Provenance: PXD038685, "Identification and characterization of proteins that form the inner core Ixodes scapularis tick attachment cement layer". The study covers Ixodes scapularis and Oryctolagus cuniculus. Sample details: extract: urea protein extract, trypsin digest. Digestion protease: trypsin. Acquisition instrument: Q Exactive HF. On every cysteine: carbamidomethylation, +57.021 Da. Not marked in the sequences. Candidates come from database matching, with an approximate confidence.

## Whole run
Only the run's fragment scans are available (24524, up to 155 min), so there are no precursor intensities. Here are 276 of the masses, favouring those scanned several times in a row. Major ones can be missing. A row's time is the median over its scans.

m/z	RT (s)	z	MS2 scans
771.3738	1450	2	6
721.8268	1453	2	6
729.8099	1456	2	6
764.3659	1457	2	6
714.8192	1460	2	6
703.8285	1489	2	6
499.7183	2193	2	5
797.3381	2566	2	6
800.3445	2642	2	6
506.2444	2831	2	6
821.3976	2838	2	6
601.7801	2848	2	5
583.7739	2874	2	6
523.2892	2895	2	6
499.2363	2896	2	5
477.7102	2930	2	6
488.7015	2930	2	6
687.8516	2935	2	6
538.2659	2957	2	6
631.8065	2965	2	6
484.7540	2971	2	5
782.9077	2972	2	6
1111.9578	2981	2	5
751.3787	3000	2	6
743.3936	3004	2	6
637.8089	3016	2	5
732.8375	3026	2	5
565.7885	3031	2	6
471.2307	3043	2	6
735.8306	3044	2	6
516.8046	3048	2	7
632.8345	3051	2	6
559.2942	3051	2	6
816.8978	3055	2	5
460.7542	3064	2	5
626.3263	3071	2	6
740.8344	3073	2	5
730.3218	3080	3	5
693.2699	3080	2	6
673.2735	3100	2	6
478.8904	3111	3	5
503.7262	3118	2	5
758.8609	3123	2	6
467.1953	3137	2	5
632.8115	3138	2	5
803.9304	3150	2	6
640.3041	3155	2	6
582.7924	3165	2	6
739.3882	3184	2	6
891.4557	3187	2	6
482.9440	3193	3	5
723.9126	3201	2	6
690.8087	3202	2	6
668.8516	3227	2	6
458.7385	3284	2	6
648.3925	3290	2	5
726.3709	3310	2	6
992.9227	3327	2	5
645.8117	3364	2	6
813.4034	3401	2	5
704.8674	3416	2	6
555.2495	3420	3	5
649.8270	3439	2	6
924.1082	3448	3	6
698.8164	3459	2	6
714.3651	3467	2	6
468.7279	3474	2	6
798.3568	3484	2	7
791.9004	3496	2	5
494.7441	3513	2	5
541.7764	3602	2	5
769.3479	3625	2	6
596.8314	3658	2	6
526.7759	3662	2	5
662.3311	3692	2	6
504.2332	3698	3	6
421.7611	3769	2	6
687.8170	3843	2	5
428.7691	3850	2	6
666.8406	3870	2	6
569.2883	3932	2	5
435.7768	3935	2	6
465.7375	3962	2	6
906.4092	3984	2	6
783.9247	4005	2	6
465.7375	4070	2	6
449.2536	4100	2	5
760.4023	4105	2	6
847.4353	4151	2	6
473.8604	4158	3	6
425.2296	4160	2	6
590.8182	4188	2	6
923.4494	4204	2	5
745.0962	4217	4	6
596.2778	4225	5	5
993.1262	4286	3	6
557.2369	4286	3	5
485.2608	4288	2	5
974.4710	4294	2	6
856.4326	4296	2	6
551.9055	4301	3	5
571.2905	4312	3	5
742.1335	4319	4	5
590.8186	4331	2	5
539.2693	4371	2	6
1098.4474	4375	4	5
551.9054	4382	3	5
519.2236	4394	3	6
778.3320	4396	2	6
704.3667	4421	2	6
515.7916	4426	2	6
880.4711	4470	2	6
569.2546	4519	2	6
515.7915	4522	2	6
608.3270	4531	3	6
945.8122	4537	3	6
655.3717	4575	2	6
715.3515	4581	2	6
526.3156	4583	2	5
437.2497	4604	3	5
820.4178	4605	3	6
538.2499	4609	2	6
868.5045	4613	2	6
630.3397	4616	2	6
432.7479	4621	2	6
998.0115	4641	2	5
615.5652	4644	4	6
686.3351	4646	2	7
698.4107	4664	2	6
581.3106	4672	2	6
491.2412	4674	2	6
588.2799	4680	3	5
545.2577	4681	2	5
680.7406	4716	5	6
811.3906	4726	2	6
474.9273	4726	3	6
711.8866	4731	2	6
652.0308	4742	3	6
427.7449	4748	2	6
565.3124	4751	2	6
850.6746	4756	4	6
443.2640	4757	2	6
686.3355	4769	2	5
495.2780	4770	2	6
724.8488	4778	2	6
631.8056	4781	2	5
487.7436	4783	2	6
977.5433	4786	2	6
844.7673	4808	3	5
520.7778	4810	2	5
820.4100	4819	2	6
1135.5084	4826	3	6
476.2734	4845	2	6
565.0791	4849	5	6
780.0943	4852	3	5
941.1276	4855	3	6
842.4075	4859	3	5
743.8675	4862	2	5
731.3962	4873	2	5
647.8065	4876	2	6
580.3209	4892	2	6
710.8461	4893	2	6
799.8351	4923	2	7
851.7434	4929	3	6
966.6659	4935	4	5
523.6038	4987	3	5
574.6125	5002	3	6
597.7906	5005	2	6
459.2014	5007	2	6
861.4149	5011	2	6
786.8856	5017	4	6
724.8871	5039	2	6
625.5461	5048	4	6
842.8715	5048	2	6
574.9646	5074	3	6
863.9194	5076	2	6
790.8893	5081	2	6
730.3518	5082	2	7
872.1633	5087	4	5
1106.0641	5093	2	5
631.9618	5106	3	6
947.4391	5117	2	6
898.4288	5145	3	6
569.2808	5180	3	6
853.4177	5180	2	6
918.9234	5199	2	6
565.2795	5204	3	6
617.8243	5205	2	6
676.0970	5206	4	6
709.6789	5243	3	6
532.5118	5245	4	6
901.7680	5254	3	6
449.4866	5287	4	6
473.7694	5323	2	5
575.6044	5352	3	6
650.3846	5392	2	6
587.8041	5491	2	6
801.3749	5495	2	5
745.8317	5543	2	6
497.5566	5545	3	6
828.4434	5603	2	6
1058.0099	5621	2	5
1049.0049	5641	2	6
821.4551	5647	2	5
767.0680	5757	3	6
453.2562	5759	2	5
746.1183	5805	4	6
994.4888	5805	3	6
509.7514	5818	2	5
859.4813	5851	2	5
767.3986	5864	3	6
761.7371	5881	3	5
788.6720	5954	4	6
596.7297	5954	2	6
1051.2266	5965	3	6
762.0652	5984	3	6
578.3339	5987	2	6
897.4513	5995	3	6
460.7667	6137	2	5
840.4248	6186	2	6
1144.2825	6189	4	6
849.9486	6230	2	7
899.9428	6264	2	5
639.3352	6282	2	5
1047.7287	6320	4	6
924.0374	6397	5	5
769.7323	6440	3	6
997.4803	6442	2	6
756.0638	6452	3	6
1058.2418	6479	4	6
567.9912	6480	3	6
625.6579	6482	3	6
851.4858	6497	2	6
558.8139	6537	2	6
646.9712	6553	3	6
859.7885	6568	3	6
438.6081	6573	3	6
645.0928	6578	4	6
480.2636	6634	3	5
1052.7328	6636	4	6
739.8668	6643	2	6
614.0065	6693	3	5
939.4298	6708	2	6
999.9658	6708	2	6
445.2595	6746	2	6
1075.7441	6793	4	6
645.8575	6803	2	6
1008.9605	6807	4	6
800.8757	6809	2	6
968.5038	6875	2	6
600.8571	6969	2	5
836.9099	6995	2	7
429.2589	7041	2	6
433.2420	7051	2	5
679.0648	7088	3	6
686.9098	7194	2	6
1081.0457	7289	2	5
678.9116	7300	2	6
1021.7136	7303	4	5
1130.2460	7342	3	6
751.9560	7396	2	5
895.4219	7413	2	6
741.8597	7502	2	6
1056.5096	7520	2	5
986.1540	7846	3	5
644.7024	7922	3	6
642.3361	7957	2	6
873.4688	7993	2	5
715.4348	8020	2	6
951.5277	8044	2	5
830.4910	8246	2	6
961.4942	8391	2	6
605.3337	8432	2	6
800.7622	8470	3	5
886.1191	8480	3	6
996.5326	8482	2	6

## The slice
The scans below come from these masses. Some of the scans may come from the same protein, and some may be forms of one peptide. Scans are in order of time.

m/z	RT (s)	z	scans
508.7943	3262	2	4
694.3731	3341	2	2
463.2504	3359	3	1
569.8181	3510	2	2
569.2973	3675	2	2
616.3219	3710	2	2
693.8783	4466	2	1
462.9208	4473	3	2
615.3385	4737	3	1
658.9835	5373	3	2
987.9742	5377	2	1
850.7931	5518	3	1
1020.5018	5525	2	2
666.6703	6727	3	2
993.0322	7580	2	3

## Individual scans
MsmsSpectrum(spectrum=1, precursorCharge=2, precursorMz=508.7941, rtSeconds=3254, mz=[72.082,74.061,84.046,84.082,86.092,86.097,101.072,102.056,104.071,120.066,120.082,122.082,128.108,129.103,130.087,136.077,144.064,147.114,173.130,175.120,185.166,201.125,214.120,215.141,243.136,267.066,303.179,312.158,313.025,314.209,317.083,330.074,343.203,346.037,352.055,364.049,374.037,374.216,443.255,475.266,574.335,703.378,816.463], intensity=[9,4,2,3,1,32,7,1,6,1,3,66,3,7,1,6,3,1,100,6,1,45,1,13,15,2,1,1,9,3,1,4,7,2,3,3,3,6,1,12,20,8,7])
Assigned peaks:
72.082 immonium V
74.061 a1
84.046 immonium E-18
86.097 immonium L/I
101.072 immonium Q
102.056 immonium E
173.130 a2
175.120 y1
201.125 b2
215.141 IE-28 internal
243.136 IE internal
303.179 y2
314.209 b3
374.216 y3
443.255 b4
475.266 y4
574.335 y5
703.378 y6
816.463 y7
Assignment: TVIEVTAQR
Certainty: 98%
Protein: Putative myosin class ii heavy chain (A0A4D5RJP2)

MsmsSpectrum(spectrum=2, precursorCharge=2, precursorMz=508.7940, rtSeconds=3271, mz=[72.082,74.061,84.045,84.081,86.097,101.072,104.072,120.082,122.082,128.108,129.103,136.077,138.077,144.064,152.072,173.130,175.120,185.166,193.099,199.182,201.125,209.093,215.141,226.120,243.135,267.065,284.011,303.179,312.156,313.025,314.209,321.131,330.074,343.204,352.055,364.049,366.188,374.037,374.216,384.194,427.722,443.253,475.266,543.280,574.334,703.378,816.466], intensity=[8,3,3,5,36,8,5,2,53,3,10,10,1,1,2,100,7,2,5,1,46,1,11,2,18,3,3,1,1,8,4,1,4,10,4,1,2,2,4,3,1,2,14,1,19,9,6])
Same precursor as scan 1 and at about the same time. Recurring here: that scan's b4, y1, y2, y3, y4, y5, y6 and y7.
Assigned peaks:
72.082 immonium V
74.061 a1
84.045 immonium E-18
86.097 immonium L/I
101.072 immonium Q
173.130 a2
175.120 y1
201.125 b2
215.141 IE-28 internal
243.135 IE internal
303.179 y2
314.209 b3
374.216 y3
443.253 b4
475.266 y4
574.334 y5
703.378 y6
816.466 y7
Assignment: TVIEVTAQR
Certainty: 95%
Protein: Putative myosin class ii heavy chain (A0A4D5RJP2)

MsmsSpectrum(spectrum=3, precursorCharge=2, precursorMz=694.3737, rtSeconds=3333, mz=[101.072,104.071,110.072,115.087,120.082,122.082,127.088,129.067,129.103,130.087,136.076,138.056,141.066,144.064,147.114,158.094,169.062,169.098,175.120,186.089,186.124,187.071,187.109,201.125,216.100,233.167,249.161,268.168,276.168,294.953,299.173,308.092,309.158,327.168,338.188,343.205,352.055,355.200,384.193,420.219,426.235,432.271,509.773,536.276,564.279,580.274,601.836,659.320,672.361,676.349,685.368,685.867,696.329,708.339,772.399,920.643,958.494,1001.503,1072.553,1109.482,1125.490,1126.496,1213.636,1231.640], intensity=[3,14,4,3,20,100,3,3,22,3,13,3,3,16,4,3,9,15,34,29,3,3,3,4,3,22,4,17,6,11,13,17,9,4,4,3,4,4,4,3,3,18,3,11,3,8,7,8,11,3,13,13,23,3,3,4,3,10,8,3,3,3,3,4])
Assigned peaks:
101.072 immonium Q
158.094 a2
169.062 b2-17
175.120 y1
186.089 b2
299.173 b3
432.271 y3
509.773 y8^2
601.836 y10^2
659.320 y5-17
676.349 y5
685.368 precursor-18^2
685.867 precursor-17^2
772.399 y6-17
1001.503 y8-17
1072.553 y9-17
1213.636 b11
Assignment: GQLATQLEDTRR
Certainty: 99%
Protein: Putative myosin class ii heavy chain (A0A4D5RJP2)

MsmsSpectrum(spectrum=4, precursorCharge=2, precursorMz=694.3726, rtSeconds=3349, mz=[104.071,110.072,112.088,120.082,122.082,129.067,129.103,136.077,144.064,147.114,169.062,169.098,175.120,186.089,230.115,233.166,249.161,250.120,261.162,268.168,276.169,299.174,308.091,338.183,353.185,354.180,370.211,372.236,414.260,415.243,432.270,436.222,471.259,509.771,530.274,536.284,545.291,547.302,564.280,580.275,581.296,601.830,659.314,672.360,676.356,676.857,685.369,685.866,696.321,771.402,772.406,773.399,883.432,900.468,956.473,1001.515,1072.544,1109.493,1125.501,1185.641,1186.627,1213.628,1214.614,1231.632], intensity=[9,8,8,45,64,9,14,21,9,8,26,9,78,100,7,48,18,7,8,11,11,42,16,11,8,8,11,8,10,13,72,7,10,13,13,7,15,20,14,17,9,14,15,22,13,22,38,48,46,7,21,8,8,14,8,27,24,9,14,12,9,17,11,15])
The same precursor as scan 3 and at about the same time. The peaks in common include that scan's b2, b3, b11, y1, y3, y8^2 and y10^2.
Assigned peaks:
112.088 immonium R-17
169.062 b2-17
175.120 y1
186.089 b2
230.115 TQ internal
299.174 b3
353.185 b4-17
370.211 b4
414.260 y3-18
415.243 y3-17
432.270 y3
471.259 b5
509.771 y8^2
530.274 y4-17
536.284 y9-18^2
545.291 y9^2
547.302 y4
601.830 y10^2
659.314 y5-17
685.369 precursor-18^2
685.866 precursor-17^2
772.406 y6-17
900.468 y7-17
956.473 b9
1001.515 y8-17
1072.544 y9-17
1213.628 b11
Assignment: GQLATQLEDTRR
Certainty: 99%
Protein: Putative myosin class ii heavy chain (A0A4D5RJP2)

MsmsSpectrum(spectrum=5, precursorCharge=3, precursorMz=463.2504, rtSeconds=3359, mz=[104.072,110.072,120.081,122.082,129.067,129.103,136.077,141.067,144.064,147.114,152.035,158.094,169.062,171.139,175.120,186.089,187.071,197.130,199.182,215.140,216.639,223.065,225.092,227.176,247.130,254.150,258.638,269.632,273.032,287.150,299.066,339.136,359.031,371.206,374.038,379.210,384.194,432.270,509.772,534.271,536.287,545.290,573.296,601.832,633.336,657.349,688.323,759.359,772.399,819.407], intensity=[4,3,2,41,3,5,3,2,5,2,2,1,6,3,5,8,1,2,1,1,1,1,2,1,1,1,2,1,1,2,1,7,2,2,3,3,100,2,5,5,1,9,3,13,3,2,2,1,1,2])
Same neutral mass as scan 4, at another charge and at about the same time. Shared peaks include that scan's b2, y1, y3, y8^2, y9^2 and y10^2.
Assigned peaks:
158.094 a2
169.062 b2-17
175.120 y1
186.089 b2
216.639 y3^2
432.270 y3
509.772 y8^2
536.287 y9-18^2
545.290 y9^2
601.832 y10^2
657.349 y11-17^2
772.399 y6-17
Assignment: GQLATQLEDTRR
Certainty: 90%
Protein: Putative myosin class ii heavy chain (A0A4D5RJP2)

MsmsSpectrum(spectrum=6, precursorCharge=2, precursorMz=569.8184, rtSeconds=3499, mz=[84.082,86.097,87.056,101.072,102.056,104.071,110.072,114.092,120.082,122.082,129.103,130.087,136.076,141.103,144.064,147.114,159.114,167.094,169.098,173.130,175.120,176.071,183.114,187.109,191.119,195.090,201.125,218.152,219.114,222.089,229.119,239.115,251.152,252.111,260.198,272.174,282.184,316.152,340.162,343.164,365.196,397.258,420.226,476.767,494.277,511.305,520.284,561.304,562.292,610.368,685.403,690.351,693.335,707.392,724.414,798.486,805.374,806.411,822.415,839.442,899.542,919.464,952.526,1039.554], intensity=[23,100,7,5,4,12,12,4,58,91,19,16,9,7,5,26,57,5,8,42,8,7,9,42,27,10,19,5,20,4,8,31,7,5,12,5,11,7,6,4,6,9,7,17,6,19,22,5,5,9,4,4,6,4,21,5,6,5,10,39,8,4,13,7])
Assigned peaks:
84.082 immonium K-17
86.097 immonium L/I
87.056 immonium N
110.072 immonium H
129.103 y1-18
130.087 y1-17
147.114 y1
159.114 a2
169.098 b2-18
173.130 SL-28 internal
183.114 SL-18 internal
187.109 b2
201.125 SL internal
229.119 LD internal
251.152 HL internal
252.111 NH internal
260.198 y2
282.184 b3-18
316.152 SLD internal
343.164 LDN internal
365.196 NHL internal
397.258 y3
420.226 y7^2
476.767 y8^2
494.277 y4-17
511.305 y4
520.284 y9^2
561.304 precursor-17^2
610.368 y5
707.392 y6-17
724.414 y6
822.415 y7-17
839.442 y7
952.526 y8
1039.554 y9
Assignment: VSLDNVNHLK
Certainty: 99%
Protein: Putative myosin class ii heavy chain (A0A4D5RJP2)

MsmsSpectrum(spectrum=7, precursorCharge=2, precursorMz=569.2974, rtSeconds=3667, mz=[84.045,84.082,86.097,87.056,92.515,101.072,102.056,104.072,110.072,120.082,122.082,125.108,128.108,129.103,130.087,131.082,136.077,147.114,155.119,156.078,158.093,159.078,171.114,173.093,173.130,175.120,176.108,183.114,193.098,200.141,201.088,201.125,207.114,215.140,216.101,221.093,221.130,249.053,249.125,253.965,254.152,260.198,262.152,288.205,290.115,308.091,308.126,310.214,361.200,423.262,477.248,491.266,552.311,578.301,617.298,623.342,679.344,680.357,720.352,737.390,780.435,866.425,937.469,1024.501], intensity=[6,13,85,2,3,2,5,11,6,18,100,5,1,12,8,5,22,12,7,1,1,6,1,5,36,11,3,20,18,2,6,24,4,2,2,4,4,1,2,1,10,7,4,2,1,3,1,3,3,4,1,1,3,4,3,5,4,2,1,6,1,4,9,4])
Assigned peaks:
84.045 immonium E-18
84.082 immonium K-17
86.097 immonium L/I
87.056 immonium N
102.056 immonium E
129.103 y1-18
130.087 y1-17
131.082 SA-28 internal
136.077 immonium Y
147.114 y1
159.078 SA internal
173.093 AE-28 internal
173.130 a2
183.114 b2-18
201.088 AE internal
201.125 b2
254.152 b3-18
260.198 y2
423.262 y3
552.311 y4
623.342 y5
720.352 y6-17
737.390 y6
866.425 y7
937.469 y8
1024.501 y9
Assignment: LSAENAEYLK
Certainty: 99%
Protein: Putative myosin class ii heavy chain (A0A4D5RJP2)

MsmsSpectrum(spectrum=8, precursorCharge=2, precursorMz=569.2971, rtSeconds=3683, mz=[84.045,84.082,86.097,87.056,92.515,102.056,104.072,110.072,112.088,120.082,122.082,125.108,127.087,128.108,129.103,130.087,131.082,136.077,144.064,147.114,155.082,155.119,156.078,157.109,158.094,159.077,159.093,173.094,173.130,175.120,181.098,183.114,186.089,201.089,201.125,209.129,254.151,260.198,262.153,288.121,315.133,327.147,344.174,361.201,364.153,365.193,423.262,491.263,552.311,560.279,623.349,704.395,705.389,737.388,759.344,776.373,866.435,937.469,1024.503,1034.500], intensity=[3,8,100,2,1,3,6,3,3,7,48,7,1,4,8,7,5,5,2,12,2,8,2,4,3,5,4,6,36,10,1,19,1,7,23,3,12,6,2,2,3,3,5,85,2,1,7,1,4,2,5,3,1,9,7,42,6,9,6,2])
The same precursor as scan 7 and at about the same time. The peaks in common include scan 7's y2, y3, y4, y5, y6, y7, y8 and y9.
Assigned peaks:
84.045 immonium E-18
84.082 immonium K-17
86.097 immonium L/I
87.056 immonium N
102.056 immonium E
129.103 y1-18
130.087 y1-17
131.082 SA-28 internal
136.077 immonium Y
147.114 y1
158.094 NA-28 internal
159.077 SA internal
173.094 AE-28 internal
173.130 a2
183.114 b2-18
186.089 NA internal
201.089 AE internal
201.125 b2
254.151 b3-18
260.198 y2
288.121 SAE internal
315.133 AEN internal
364.153 AEY internal
423.262 y3
552.311 y4
623.349 y5
737.388 y6
866.435 y7
937.469 y8
1024.503 y9
Assignment: LSAENAEYLK
Certainty: 99%
Protein: Putative myosin class ii heavy chain (A0A4D5RJP2)

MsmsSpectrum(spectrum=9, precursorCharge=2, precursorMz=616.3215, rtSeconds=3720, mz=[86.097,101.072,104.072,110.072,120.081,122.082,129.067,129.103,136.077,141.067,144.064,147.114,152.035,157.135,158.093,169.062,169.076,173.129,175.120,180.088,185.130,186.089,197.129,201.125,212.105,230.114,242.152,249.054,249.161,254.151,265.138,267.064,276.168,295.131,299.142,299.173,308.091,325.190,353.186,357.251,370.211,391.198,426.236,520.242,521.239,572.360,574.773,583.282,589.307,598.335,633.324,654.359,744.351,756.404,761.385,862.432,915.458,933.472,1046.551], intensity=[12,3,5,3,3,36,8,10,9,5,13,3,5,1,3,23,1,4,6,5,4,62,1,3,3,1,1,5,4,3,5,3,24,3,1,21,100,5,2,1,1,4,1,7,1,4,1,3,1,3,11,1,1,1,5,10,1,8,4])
Against scan 5, this peptide measures about 156.10 Da lighter. Recurring here: scan 5's b2 and y1. Moved by the same mass: that scan's y3 to 276.168 (y2 here).
Assigned peaks:
86.097 immonium L/I
101.072 immonium Q
157.135 LA-28 internal
158.093 a2
169.062 b2-17
175.120 y1
185.130 LA internal
186.089 b2
212.105 TQ-18 internal
230.114 TQ internal
242.152 QL internal
276.168 y2
299.173 b3
353.186 b4-17
370.211 b4
391.198 y3
520.242 y4
633.324 y5
744.351 y6-17
761.385 y6
862.432 y7
915.458 y8-18
933.472 y8
1046.551 y9
Assignment: GQLATQLEDTR
Certainty: 99%
Protein: Putative myosin class ii heavy chain (A0A4D5RJP2)

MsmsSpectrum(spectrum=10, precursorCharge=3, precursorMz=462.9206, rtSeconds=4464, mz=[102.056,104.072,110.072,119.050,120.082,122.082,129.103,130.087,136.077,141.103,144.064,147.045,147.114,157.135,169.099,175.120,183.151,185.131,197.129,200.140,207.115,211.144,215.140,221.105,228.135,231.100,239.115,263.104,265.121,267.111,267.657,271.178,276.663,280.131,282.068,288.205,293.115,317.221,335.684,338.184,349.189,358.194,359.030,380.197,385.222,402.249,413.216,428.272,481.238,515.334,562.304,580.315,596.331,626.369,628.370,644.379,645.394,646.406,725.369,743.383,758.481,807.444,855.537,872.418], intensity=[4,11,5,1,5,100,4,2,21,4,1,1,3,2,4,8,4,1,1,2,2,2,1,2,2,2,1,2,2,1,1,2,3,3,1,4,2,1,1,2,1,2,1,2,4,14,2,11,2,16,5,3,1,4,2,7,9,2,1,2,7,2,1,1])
Assigned peaks:
102.056 immonium E
110.072 immonium H
136.077 immonium Y
175.120 y1
215.140 a2
271.178 y2-17
288.205 y2
338.184 HTV internal
380.197 b3
385.222 y3-17
402.249 y3
515.334 y4
562.304 b5-18
580.315 b5
626.369 y5-18
644.379 y5
725.369 b6-18
743.383 b6
807.444 y6
872.418 b7
Assignment: LEHTVYELNIR
Certainty: 99%
Protein: Putative myosin class ii heavy chain (A0A4D5RJP2)

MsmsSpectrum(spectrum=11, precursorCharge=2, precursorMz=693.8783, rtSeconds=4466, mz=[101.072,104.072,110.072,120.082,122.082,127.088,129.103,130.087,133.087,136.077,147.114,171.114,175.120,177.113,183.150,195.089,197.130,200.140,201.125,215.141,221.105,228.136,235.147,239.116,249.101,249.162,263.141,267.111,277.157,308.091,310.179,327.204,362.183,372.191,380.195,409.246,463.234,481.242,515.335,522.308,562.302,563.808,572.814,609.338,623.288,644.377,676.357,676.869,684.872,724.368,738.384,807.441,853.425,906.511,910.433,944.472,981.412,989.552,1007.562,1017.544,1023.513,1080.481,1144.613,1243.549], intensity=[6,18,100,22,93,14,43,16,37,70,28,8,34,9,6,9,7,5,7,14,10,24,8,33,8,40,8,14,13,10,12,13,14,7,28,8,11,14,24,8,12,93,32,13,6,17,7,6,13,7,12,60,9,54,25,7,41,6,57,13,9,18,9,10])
The same neutral mass as scan 10, in a different charge state and at about the same time. Shared peaks include that scan's b3, y1, y4, y5 and y6.
Assigned peaks:
110.072 immonium H
136.077 immonium Y
175.120 y1
200.140 LN-28 internal
201.125 TV internal
215.141 a2
221.105 HT-18 internal
228.136 LN internal
235.147 VY-28 internal
239.116 HT internal
249.101 EH-18 internal
263.141 VY internal
267.111 EH internal
362.183 b3-18
372.191 b6^2
380.195 b3
463.234 b4-18
481.242 b4
515.335 y4
562.302 b5-18
563.808 y9-18^2
572.814 y9^2
644.377 y5
684.872 precursor-18^2
807.441 y6
906.511 y7
989.552 y8-18
1007.562 y8
1144.613 y9
Assignment: LEHTVYELNIR
Certainty: 99%
Protein: Putative myosin class ii heavy chain (A0A4D5RJP2)

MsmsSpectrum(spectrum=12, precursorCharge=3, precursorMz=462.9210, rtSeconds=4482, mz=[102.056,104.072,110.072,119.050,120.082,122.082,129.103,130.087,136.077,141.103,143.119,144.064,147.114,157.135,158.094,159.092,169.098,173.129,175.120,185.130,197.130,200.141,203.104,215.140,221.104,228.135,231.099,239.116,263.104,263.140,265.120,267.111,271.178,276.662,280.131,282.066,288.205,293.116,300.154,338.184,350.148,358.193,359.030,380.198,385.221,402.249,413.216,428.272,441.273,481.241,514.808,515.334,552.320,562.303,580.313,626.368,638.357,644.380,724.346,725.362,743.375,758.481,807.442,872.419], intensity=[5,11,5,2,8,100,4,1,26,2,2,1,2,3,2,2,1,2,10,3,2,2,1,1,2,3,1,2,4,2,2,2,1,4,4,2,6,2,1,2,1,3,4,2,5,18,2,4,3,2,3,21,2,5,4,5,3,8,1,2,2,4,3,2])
Same neutral mass as scan 11, in a different charge state and at about the same time. Shared peaks include that scan's b3, b4, y1, y4, y5 and y6.
Assigned peaks:
102.056 immonium E
110.072 immonium H
136.077 immonium Y
158.094 y1-17
175.120 y1
215.140 a2
271.178 y2-17
288.205 y2
338.184 HTV internal
380.198 b3
385.221 y3-17
402.249 y3
481.241 b4
515.334 y4
552.320 a5
562.303 b5-18
580.313 b5
626.368 y5-18
644.380 y5
725.362 b6-18
743.375 b6
807.442 y6
872.419 b7
Assignment: LEHTVYELNIR
Certainty: 99%
Protein: Putative myosin class ii heavy chain (A0A4D5RJP2)

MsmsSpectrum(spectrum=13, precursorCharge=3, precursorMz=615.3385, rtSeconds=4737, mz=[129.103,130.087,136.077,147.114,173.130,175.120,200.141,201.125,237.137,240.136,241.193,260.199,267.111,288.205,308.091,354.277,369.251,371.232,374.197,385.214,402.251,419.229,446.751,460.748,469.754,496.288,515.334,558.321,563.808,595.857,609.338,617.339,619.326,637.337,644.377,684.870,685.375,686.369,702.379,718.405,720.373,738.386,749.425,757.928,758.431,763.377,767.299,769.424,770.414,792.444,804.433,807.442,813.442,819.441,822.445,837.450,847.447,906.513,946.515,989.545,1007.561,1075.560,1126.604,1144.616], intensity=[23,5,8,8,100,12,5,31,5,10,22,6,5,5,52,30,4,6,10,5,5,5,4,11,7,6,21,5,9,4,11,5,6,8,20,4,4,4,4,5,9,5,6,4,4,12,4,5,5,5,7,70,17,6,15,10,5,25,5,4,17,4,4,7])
Compared with scan 11, this peptide measures about 457.25 Da heavier. Shared peaks include that scan's y1, y4, y5, y6, y7, y8 and y9. Moved by the same mass: scan 11's b3 to 837.450 (b7 here).
Assigned peaks:
136.077 immonium Y
173.130 a2
175.120 y1
201.125 b2
267.111 EH internal
288.205 y2
371.232 EKL internal
402.251 y3
419.229 b7^2
460.748 b8-18^2
469.754 b8^2
515.334 y4
563.808 y9-18^2
609.338 precursor-18^3
637.337 y10^2
644.377 y5
684.870 y11-18^2
685.375 y11-18^2 13C
757.928 y12^2
758.431 y12^2 13C
807.442 y6
813.442 y13-18^2
819.441 b7-18
822.445 y13^2
837.450 b7
906.513 y7
989.545 y8-18
1007.561 y8
1126.604 y9-18
1144.616 y9
Assignment: TVEKLEHTVYELNIR
Certainty: 99%
Protein: Putative myosin class ii heavy chain (A0A4D5RJP2)

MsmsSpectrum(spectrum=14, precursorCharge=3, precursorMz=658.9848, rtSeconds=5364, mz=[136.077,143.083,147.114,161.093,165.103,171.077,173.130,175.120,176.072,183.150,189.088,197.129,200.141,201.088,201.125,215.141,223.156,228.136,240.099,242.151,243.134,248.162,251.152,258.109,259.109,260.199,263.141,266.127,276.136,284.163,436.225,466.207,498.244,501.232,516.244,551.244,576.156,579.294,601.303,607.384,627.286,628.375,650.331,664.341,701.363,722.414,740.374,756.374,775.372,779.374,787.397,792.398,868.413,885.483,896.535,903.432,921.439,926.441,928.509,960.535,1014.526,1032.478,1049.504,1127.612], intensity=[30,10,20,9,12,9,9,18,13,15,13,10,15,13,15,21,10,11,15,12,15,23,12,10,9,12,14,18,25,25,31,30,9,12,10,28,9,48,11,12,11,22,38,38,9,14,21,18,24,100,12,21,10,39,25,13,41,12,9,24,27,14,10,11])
Assigned peaks:
147.114 y1
201.088 EA internal
240.099 QE-18 internal
242.151 QL internal
248.162 y2
258.109 QE internal
266.127 b2
276.136 FQ internal
436.225 y4
466.207 b4
516.244 y9-18^2
579.294 b5
650.331 b6
664.341 y6
775.372 y7-17
779.374 b7
792.398 y7
903.432 y8-18
921.439 y8
926.441 b8
1032.478 y9-17
1049.504 y9
Assignment: HQEAIAEFQEQLDGMTK
Certainty: 99%
Protein: Putative myosin class ii heavy chain (A0A4D5RJP2)

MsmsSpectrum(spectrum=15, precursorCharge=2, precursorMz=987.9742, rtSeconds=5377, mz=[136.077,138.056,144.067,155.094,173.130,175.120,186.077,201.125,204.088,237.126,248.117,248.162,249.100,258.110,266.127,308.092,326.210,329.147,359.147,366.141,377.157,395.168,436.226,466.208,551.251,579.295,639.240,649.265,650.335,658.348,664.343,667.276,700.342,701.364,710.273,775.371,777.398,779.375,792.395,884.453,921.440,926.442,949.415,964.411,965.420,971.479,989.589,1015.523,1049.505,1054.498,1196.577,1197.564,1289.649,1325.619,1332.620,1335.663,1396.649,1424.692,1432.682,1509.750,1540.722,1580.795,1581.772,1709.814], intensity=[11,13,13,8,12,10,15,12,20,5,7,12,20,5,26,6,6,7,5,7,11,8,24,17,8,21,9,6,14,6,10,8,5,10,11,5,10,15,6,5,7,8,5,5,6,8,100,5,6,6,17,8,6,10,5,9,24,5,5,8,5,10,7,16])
Same neutral mass as scan 14, at another charge and at about the same time. The peaks in common include scan 14's b7, b8, y2, y4, y6, y7, y8 and y9.
Assigned peaks:
248.117 b2-18
248.162 y2
249.100 b2-17
258.110 QE internal
266.127 b2
329.147 QEA internal
377.157 b3-18
395.168 b3
436.226 y4
466.208 b4
551.251 y5
579.295 b5
650.335 b6
664.343 y6
775.371 y7-17
779.375 b7
792.395 y7
921.440 y8
926.442 b8
1049.505 y9
1054.498 b9
1196.577 y10
1325.619 y11
1396.649 y12
1424.692 b12
1509.750 y13
1580.795 y14
1709.814 y15
Assignment: HQEAIAEFQEQLDGMTK
Certainty: 99%
Protein: Putative myosin class ii heavy chain (A0A4D5RJP2)

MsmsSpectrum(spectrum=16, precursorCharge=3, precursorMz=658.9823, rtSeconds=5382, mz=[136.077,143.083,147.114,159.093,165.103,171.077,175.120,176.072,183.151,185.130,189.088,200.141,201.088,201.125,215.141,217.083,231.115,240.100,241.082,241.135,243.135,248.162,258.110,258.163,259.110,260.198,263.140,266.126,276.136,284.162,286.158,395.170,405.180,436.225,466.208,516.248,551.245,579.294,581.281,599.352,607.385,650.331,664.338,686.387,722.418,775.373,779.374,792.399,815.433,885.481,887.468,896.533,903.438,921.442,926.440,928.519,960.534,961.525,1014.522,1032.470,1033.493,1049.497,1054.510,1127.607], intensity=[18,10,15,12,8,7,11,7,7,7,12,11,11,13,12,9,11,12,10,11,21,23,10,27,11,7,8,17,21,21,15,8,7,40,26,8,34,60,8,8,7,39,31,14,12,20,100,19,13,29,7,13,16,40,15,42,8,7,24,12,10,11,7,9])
Same precursor as scan 14 and at about the same time. The peaks in common include scan 14's b8, y1, y2, y4, y6, y7, y8 and y9.
Assigned peaks:
147.114 y1
185.130 AI internal
201.088 EA internal
240.100 QE-18 internal
248.162 y2
258.110 QE internal
266.126 b2
276.136 FQ internal
395.170 b3
405.180 EFQ internal
436.225 y4
466.208 b4
516.248 y9-18^2
579.294 b5
650.331 b6
664.338 y6
775.373 y7-17
779.374 b7
792.399 y7
903.438 y8-18
921.442 y8
926.440 b8
1032.470 y9-17
1049.497 y9
1054.510 b9
Assignment: HQEAIAEFQEQLDGMTK
Certainty: 99%
Protein: Putative myosin class ii heavy chain (A0A4D5RJP2)

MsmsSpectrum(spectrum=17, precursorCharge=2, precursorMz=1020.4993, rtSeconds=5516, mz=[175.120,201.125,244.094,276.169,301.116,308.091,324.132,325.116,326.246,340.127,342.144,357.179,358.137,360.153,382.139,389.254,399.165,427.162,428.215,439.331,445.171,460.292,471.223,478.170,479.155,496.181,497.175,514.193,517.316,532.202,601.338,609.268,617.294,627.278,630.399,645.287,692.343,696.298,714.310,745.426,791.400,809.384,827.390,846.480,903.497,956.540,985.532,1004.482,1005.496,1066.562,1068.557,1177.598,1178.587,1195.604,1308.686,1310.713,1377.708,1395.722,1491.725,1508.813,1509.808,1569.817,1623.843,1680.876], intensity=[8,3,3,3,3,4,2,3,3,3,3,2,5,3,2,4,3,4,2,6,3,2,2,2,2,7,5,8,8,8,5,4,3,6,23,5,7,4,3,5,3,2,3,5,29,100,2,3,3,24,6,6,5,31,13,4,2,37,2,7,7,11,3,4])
Assigned peaks:
175.120 y1
201.125 IS internal
244.094 AGD internal
276.169 y2
301.116 GAGD internal
342.144 b5-18
357.179 AGDI internal
360.153 b5
389.254 y3
399.165 b6-18
460.292 y4
514.193 b7-18
517.316 y5
532.202 b7
617.294 a8
627.278 b8-18
630.399 y6
645.287 b8
714.310 b9-18
745.426 y7
827.390 b10-18
846.480 y8
903.497 y9
1066.562 y10
1177.598 y11-18
1178.587 y11-17
1195.604 y11
1308.686 y12
1377.708 y13-18
1395.722 y13
1508.813 y14
1509.808 y14 13C
1623.843 y15
Assignment: SSGGAGDISIEYGTDLGALTR
Certainty: 90%
Protein: Putative myosin class ii heavy chain (A0A4D5RJP2)

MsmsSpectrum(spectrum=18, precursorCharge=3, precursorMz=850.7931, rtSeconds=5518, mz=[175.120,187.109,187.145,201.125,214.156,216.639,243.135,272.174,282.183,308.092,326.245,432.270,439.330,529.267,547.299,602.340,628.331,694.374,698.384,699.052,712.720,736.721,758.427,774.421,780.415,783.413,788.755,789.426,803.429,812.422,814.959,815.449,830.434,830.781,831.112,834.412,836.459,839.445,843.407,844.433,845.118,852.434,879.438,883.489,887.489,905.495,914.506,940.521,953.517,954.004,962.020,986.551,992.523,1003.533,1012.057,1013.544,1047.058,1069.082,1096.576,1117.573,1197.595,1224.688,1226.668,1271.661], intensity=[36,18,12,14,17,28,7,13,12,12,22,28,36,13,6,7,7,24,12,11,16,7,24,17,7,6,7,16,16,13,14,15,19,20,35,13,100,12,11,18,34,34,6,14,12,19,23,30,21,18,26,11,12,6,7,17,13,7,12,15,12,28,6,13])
Assigned peaks:
175.120 y1
187.109 b2
216.639 y3^2
282.183 b3-18
432.270 y3
529.267 b5
547.299 y4
628.331 b6
694.374 y12^2
788.755 y20^3
789.426 y6
836.459 y14^2
845.118 precursor-17^3
879.438 b8
962.020 y16^2
992.523 b9
1117.573 y19-17^2
Assignment: VSLDNVNHLK(carb)GQLATQLEDTRR
Certainty: 35%
Protein: Putative myosin class ii heavy chain (A0A4D5RJP2), if the peptide is right

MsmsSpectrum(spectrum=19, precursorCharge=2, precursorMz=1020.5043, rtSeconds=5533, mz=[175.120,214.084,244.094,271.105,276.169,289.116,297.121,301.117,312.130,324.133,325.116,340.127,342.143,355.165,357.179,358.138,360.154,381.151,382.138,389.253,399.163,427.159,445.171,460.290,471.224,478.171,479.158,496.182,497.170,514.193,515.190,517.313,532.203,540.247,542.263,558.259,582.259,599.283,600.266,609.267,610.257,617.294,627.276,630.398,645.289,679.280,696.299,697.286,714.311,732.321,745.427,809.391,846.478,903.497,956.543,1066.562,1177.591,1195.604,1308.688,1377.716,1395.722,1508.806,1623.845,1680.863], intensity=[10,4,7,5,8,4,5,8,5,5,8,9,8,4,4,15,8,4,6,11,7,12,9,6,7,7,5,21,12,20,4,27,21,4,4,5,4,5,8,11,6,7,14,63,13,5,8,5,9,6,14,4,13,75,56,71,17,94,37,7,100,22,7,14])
The same precursor as scan 17 and at about the same time. Recurring here: that scan's y8, y9, y10, y11, y12, y13, y14 and y15.
Assigned peaks:
175.120 y1
214.084 b3-18
244.094 AGD internal
271.105 b4-18
276.169 y2
289.116 b4
301.117 GAGD internal
342.143 b5-18
357.179 AGDI internal
360.154 b5
389.253 y3
399.163 b6-18
460.290 y4
514.193 b7-18
517.313 y5
532.203 b7
617.294 a8
627.276 b8-18
630.398 y6
645.289 b8
714.311 b9-18
732.321 b9
745.427 y7
846.478 y8
903.497 y9
1066.562 y10
1177.591 y11-18
1195.604 y11
1308.688 y12
1377.716 y13-18
1395.722 y13
1508.806 y14
1623.845 y15
1680.863 y16
Assignment: SSGGAGDISIEYGTDLGALTR
Certainty: 99%
Protein: Putative myosin class ii heavy chain (A0A4D5RJP2)

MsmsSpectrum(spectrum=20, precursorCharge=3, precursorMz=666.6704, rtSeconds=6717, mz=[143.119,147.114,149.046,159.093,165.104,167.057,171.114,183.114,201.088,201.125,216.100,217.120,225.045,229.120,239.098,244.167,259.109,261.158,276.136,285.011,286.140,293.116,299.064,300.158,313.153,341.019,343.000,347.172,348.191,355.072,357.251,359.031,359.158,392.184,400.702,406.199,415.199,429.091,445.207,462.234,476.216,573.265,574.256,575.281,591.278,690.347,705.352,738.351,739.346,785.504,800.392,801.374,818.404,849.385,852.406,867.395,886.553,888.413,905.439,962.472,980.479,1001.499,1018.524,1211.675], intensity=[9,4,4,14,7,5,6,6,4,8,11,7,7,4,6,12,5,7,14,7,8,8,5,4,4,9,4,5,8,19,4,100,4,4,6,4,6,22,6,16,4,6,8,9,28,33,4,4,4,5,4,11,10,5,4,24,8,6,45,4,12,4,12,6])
Assigned peaks:
147.114 y1
183.114 LS-18 internal
201.088 AE internal
201.125 LS internal
216.100 SQ internal
229.120 EV internal
259.109 b2-17
261.158 y2
276.136 b2
293.116 YE internal
300.158 AEV internal
347.172 b3
348.191 y3
392.184 EVY internal
400.702 y7-18^2
406.199 YEL internal
445.207 y4-17
462.234 y4
476.216 b4
573.265 y5-18
574.256 y5-17
575.281 b5
591.278 y5
690.347 y6
738.351 b6
800.392 y7-18
801.374 y7-17
818.404 y7
849.385 b7-18
867.395 b7
888.413 y8-17
905.439 y8
962.472 b8-18
980.479 b8
1001.499 y9-17
1018.524 y9
Assignment: FQAEVYELLSQVENSNK
Certainty: 99%
Protein: Putative myosin class ii heavy chain (A0A4D5RJP2)

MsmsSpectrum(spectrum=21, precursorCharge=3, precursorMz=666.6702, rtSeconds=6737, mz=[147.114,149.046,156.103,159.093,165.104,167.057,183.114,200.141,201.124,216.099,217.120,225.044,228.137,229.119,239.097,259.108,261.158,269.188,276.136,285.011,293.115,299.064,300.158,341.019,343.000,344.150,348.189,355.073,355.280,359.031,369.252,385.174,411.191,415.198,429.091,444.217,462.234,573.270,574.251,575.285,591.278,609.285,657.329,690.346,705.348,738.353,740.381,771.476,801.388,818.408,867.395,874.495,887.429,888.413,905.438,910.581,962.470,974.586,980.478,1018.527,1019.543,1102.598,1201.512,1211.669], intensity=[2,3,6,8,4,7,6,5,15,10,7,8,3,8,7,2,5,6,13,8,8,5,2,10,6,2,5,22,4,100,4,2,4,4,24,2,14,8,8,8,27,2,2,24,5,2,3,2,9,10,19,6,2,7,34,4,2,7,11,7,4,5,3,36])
Same precursor as scan 20 and at about the same time. Recurring here: that scan's y2, y3, y4, y5, y6, y7, y8 and y9.
Assigned peaks:
147.114 y1
259.108 b2-17
261.158 y2
276.136 b2
300.158 AEV internal
348.189 y3
462.234 y4
573.270 y5-18
574.251 y5-17
575.285 b5
591.278 y5
690.346 y6
738.353 b6
818.408 y7
867.395 b7
887.429 y8-18
888.413 y8-17
905.438 y8
962.470 b8-18
980.478 b8
1018.527 y9
Assignment: FQAEVYELLSQVENSNK
Certainty: 99%
Protein: Putative myosin class ii heavy chain (A0A4D5RJP2)

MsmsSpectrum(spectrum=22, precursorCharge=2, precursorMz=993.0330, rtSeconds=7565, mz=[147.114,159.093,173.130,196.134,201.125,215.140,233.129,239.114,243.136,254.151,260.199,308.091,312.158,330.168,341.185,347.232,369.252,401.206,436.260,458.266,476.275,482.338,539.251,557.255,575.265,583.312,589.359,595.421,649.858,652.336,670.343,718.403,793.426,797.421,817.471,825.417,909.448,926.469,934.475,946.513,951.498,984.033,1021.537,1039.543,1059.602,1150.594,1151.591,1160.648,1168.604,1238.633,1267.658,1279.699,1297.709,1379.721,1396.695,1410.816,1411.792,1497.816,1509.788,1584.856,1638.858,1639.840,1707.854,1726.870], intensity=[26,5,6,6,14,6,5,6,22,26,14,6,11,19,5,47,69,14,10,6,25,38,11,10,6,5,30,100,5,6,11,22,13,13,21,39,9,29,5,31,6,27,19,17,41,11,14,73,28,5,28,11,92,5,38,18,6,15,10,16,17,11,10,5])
Assigned peaks:
147.114 y1
173.130 SL-28 internal
201.125 SL internal
215.140 TL internal
239.114 HT internal
243.136 LE internal
254.151 b3-18
260.199 y2
312.158 SLE-18 internal
330.168 SLE internal
347.232 y3
401.206 b4
458.266 y4-18
476.275 y4
557.255 b6-18
589.359 y5
670.343 b7-18
718.403 y6
797.421 a8
817.471 y7
825.417 b8
926.469 b9
946.513 y8
984.033 precursor-18^2
1021.537 b10-18
1039.543 b10
1059.602 y9
1160.648 y10
1267.658 b12
1279.699 y11-18
1297.709 y11
1396.695 b13
1497.816 y13
1509.788 b14
1584.856 y14
1707.854 b16-18
Assignment: ASLESSLHTLEVEIESLK
Certainty: 99%
Protein: Putative myosin class ii heavy chain (A0A4D5RJP2)

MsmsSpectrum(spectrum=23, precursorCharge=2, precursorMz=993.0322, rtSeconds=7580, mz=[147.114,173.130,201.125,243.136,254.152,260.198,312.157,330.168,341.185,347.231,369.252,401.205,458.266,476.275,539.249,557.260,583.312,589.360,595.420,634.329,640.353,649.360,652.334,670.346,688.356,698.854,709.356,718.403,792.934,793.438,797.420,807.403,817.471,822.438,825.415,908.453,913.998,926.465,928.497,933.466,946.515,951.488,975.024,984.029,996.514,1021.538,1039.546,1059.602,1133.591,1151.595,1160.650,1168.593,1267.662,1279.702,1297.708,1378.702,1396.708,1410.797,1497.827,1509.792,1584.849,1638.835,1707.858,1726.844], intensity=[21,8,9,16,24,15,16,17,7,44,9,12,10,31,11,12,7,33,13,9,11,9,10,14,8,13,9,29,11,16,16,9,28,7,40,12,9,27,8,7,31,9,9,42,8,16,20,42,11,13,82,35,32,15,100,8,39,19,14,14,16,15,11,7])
Same precursor as scan 22 and at about the same time. Shared peaks include that scan's y6, y7, y8, y9, y10, y11, y13 and y14.
Assigned peaks:
147.114 y1
173.130 SL-28 internal
201.125 SL internal
243.136 LE internal
254.152 b3-18
260.198 y2
312.157 SLE-18 internal
330.168 SLE internal
347.231 y3
401.205 b4
458.266 y4-18
476.275 y4
557.260 b6-18
589.360 y5
634.329 b12^2
640.353 y11-18^2
649.360 y11^2
670.346 b7-18
688.356 b7
698.854 b13^2
718.403 y6
792.934 y14^2
793.438 y14^2 13C
797.420 a8
807.403 b8-18
817.471 y7
825.415 b8
908.453 b9-18
913.998 y16^2
926.465 b9
928.497 y8-18
946.515 y8
984.029 precursor-18^2
1021.538 b10-18
1039.546 b10
1059.602 y9
1160.650 y10
1168.593 b11
1267.662 b12
1279.702 y11-18
1297.708 y11
1378.702 b13-18
1396.708 b13
1410.797 y12
1497.827 y13
1509.792 b14
1584.849 y14
1638.835 b15
1707.858 b16-18
Assignment: ASLESSLHTLEVEIESLK
Certainty: 99%
Protein: Putative myosin class ii heavy chain (A0A4D5RJP2)

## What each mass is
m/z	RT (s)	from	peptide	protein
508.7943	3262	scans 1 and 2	TVIEVTAQR	Putative myosin class ii heavy chain (A0A4D5RJP2)
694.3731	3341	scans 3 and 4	GQLATQLEDTRR	Putative myosin class ii heavy chain (A0A4D5RJP2)
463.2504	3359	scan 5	GQLATQLEDTRR	Putative myosin class ii heavy chain (A0A4D5RJP2)
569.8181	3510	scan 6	VSLDNVNHLK	Putative myosin class ii heavy chain (A0A4D5RJP2)
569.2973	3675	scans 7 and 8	LSAENAEYLK	Putative myosin class ii heavy chain (A0A4D5RJP2)
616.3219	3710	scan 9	GQLATQLEDTR	Putative myosin class ii heavy chain (A0A4D5RJP2)
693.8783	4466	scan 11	LEHTVYELNIR	Putative myosin class ii heavy chain (A0A4D5RJP2)
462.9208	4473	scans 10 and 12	LEHTVYELNIR	Putative myosin class ii heavy chain (A0A4D5RJP2)
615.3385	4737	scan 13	TVEKLEHTVYELNIR	Putative myosin class ii heavy chain (A0A4D5RJP2)
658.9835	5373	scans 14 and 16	HQEAIAEFQEQLDGMTK	Putative myosin class ii heavy chain (A0A4D5RJP2)
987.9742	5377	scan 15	HQEAIAEFQEQLDGMTK	Putative myosin class ii heavy chain (A0A4D5RJP2)
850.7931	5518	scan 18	VSLDNVNHLK(carb)GQLATQLEDTRR (only a guess)	Putative myosin class ii heavy chain (A0A4D5RJP2), if the peptide is right
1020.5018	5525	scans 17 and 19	SSGGAGDISIEYGTDLGALTR	Putative myosin class ii heavy chain (A0A4D5RJP2)
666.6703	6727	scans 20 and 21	FQAEVYELLSQVENSNK	Putative myosin class ii heavy chain (A0A4D5RJP2)
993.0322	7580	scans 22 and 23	ASLESSLHTLEVEIESLK	Putative myosin class ii heavy chain (A0A4D5RJP2)

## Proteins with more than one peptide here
- Scans 1, 2, 3, 4, 5, 6, 7, 8, 9, 10, 11, 12, 13, 14, 15, 16, 17, 19, 20, 21, 22 and 23: 11 peptides of Putative myosin class ii heavy chain (A0A4D5RJP2). These scans cover residues 12-32, 118-134, 146-162, 170-184, 191-199, 202-211, 218-239 and 249-266 of its 873 residues. Scan 18 may belong here too.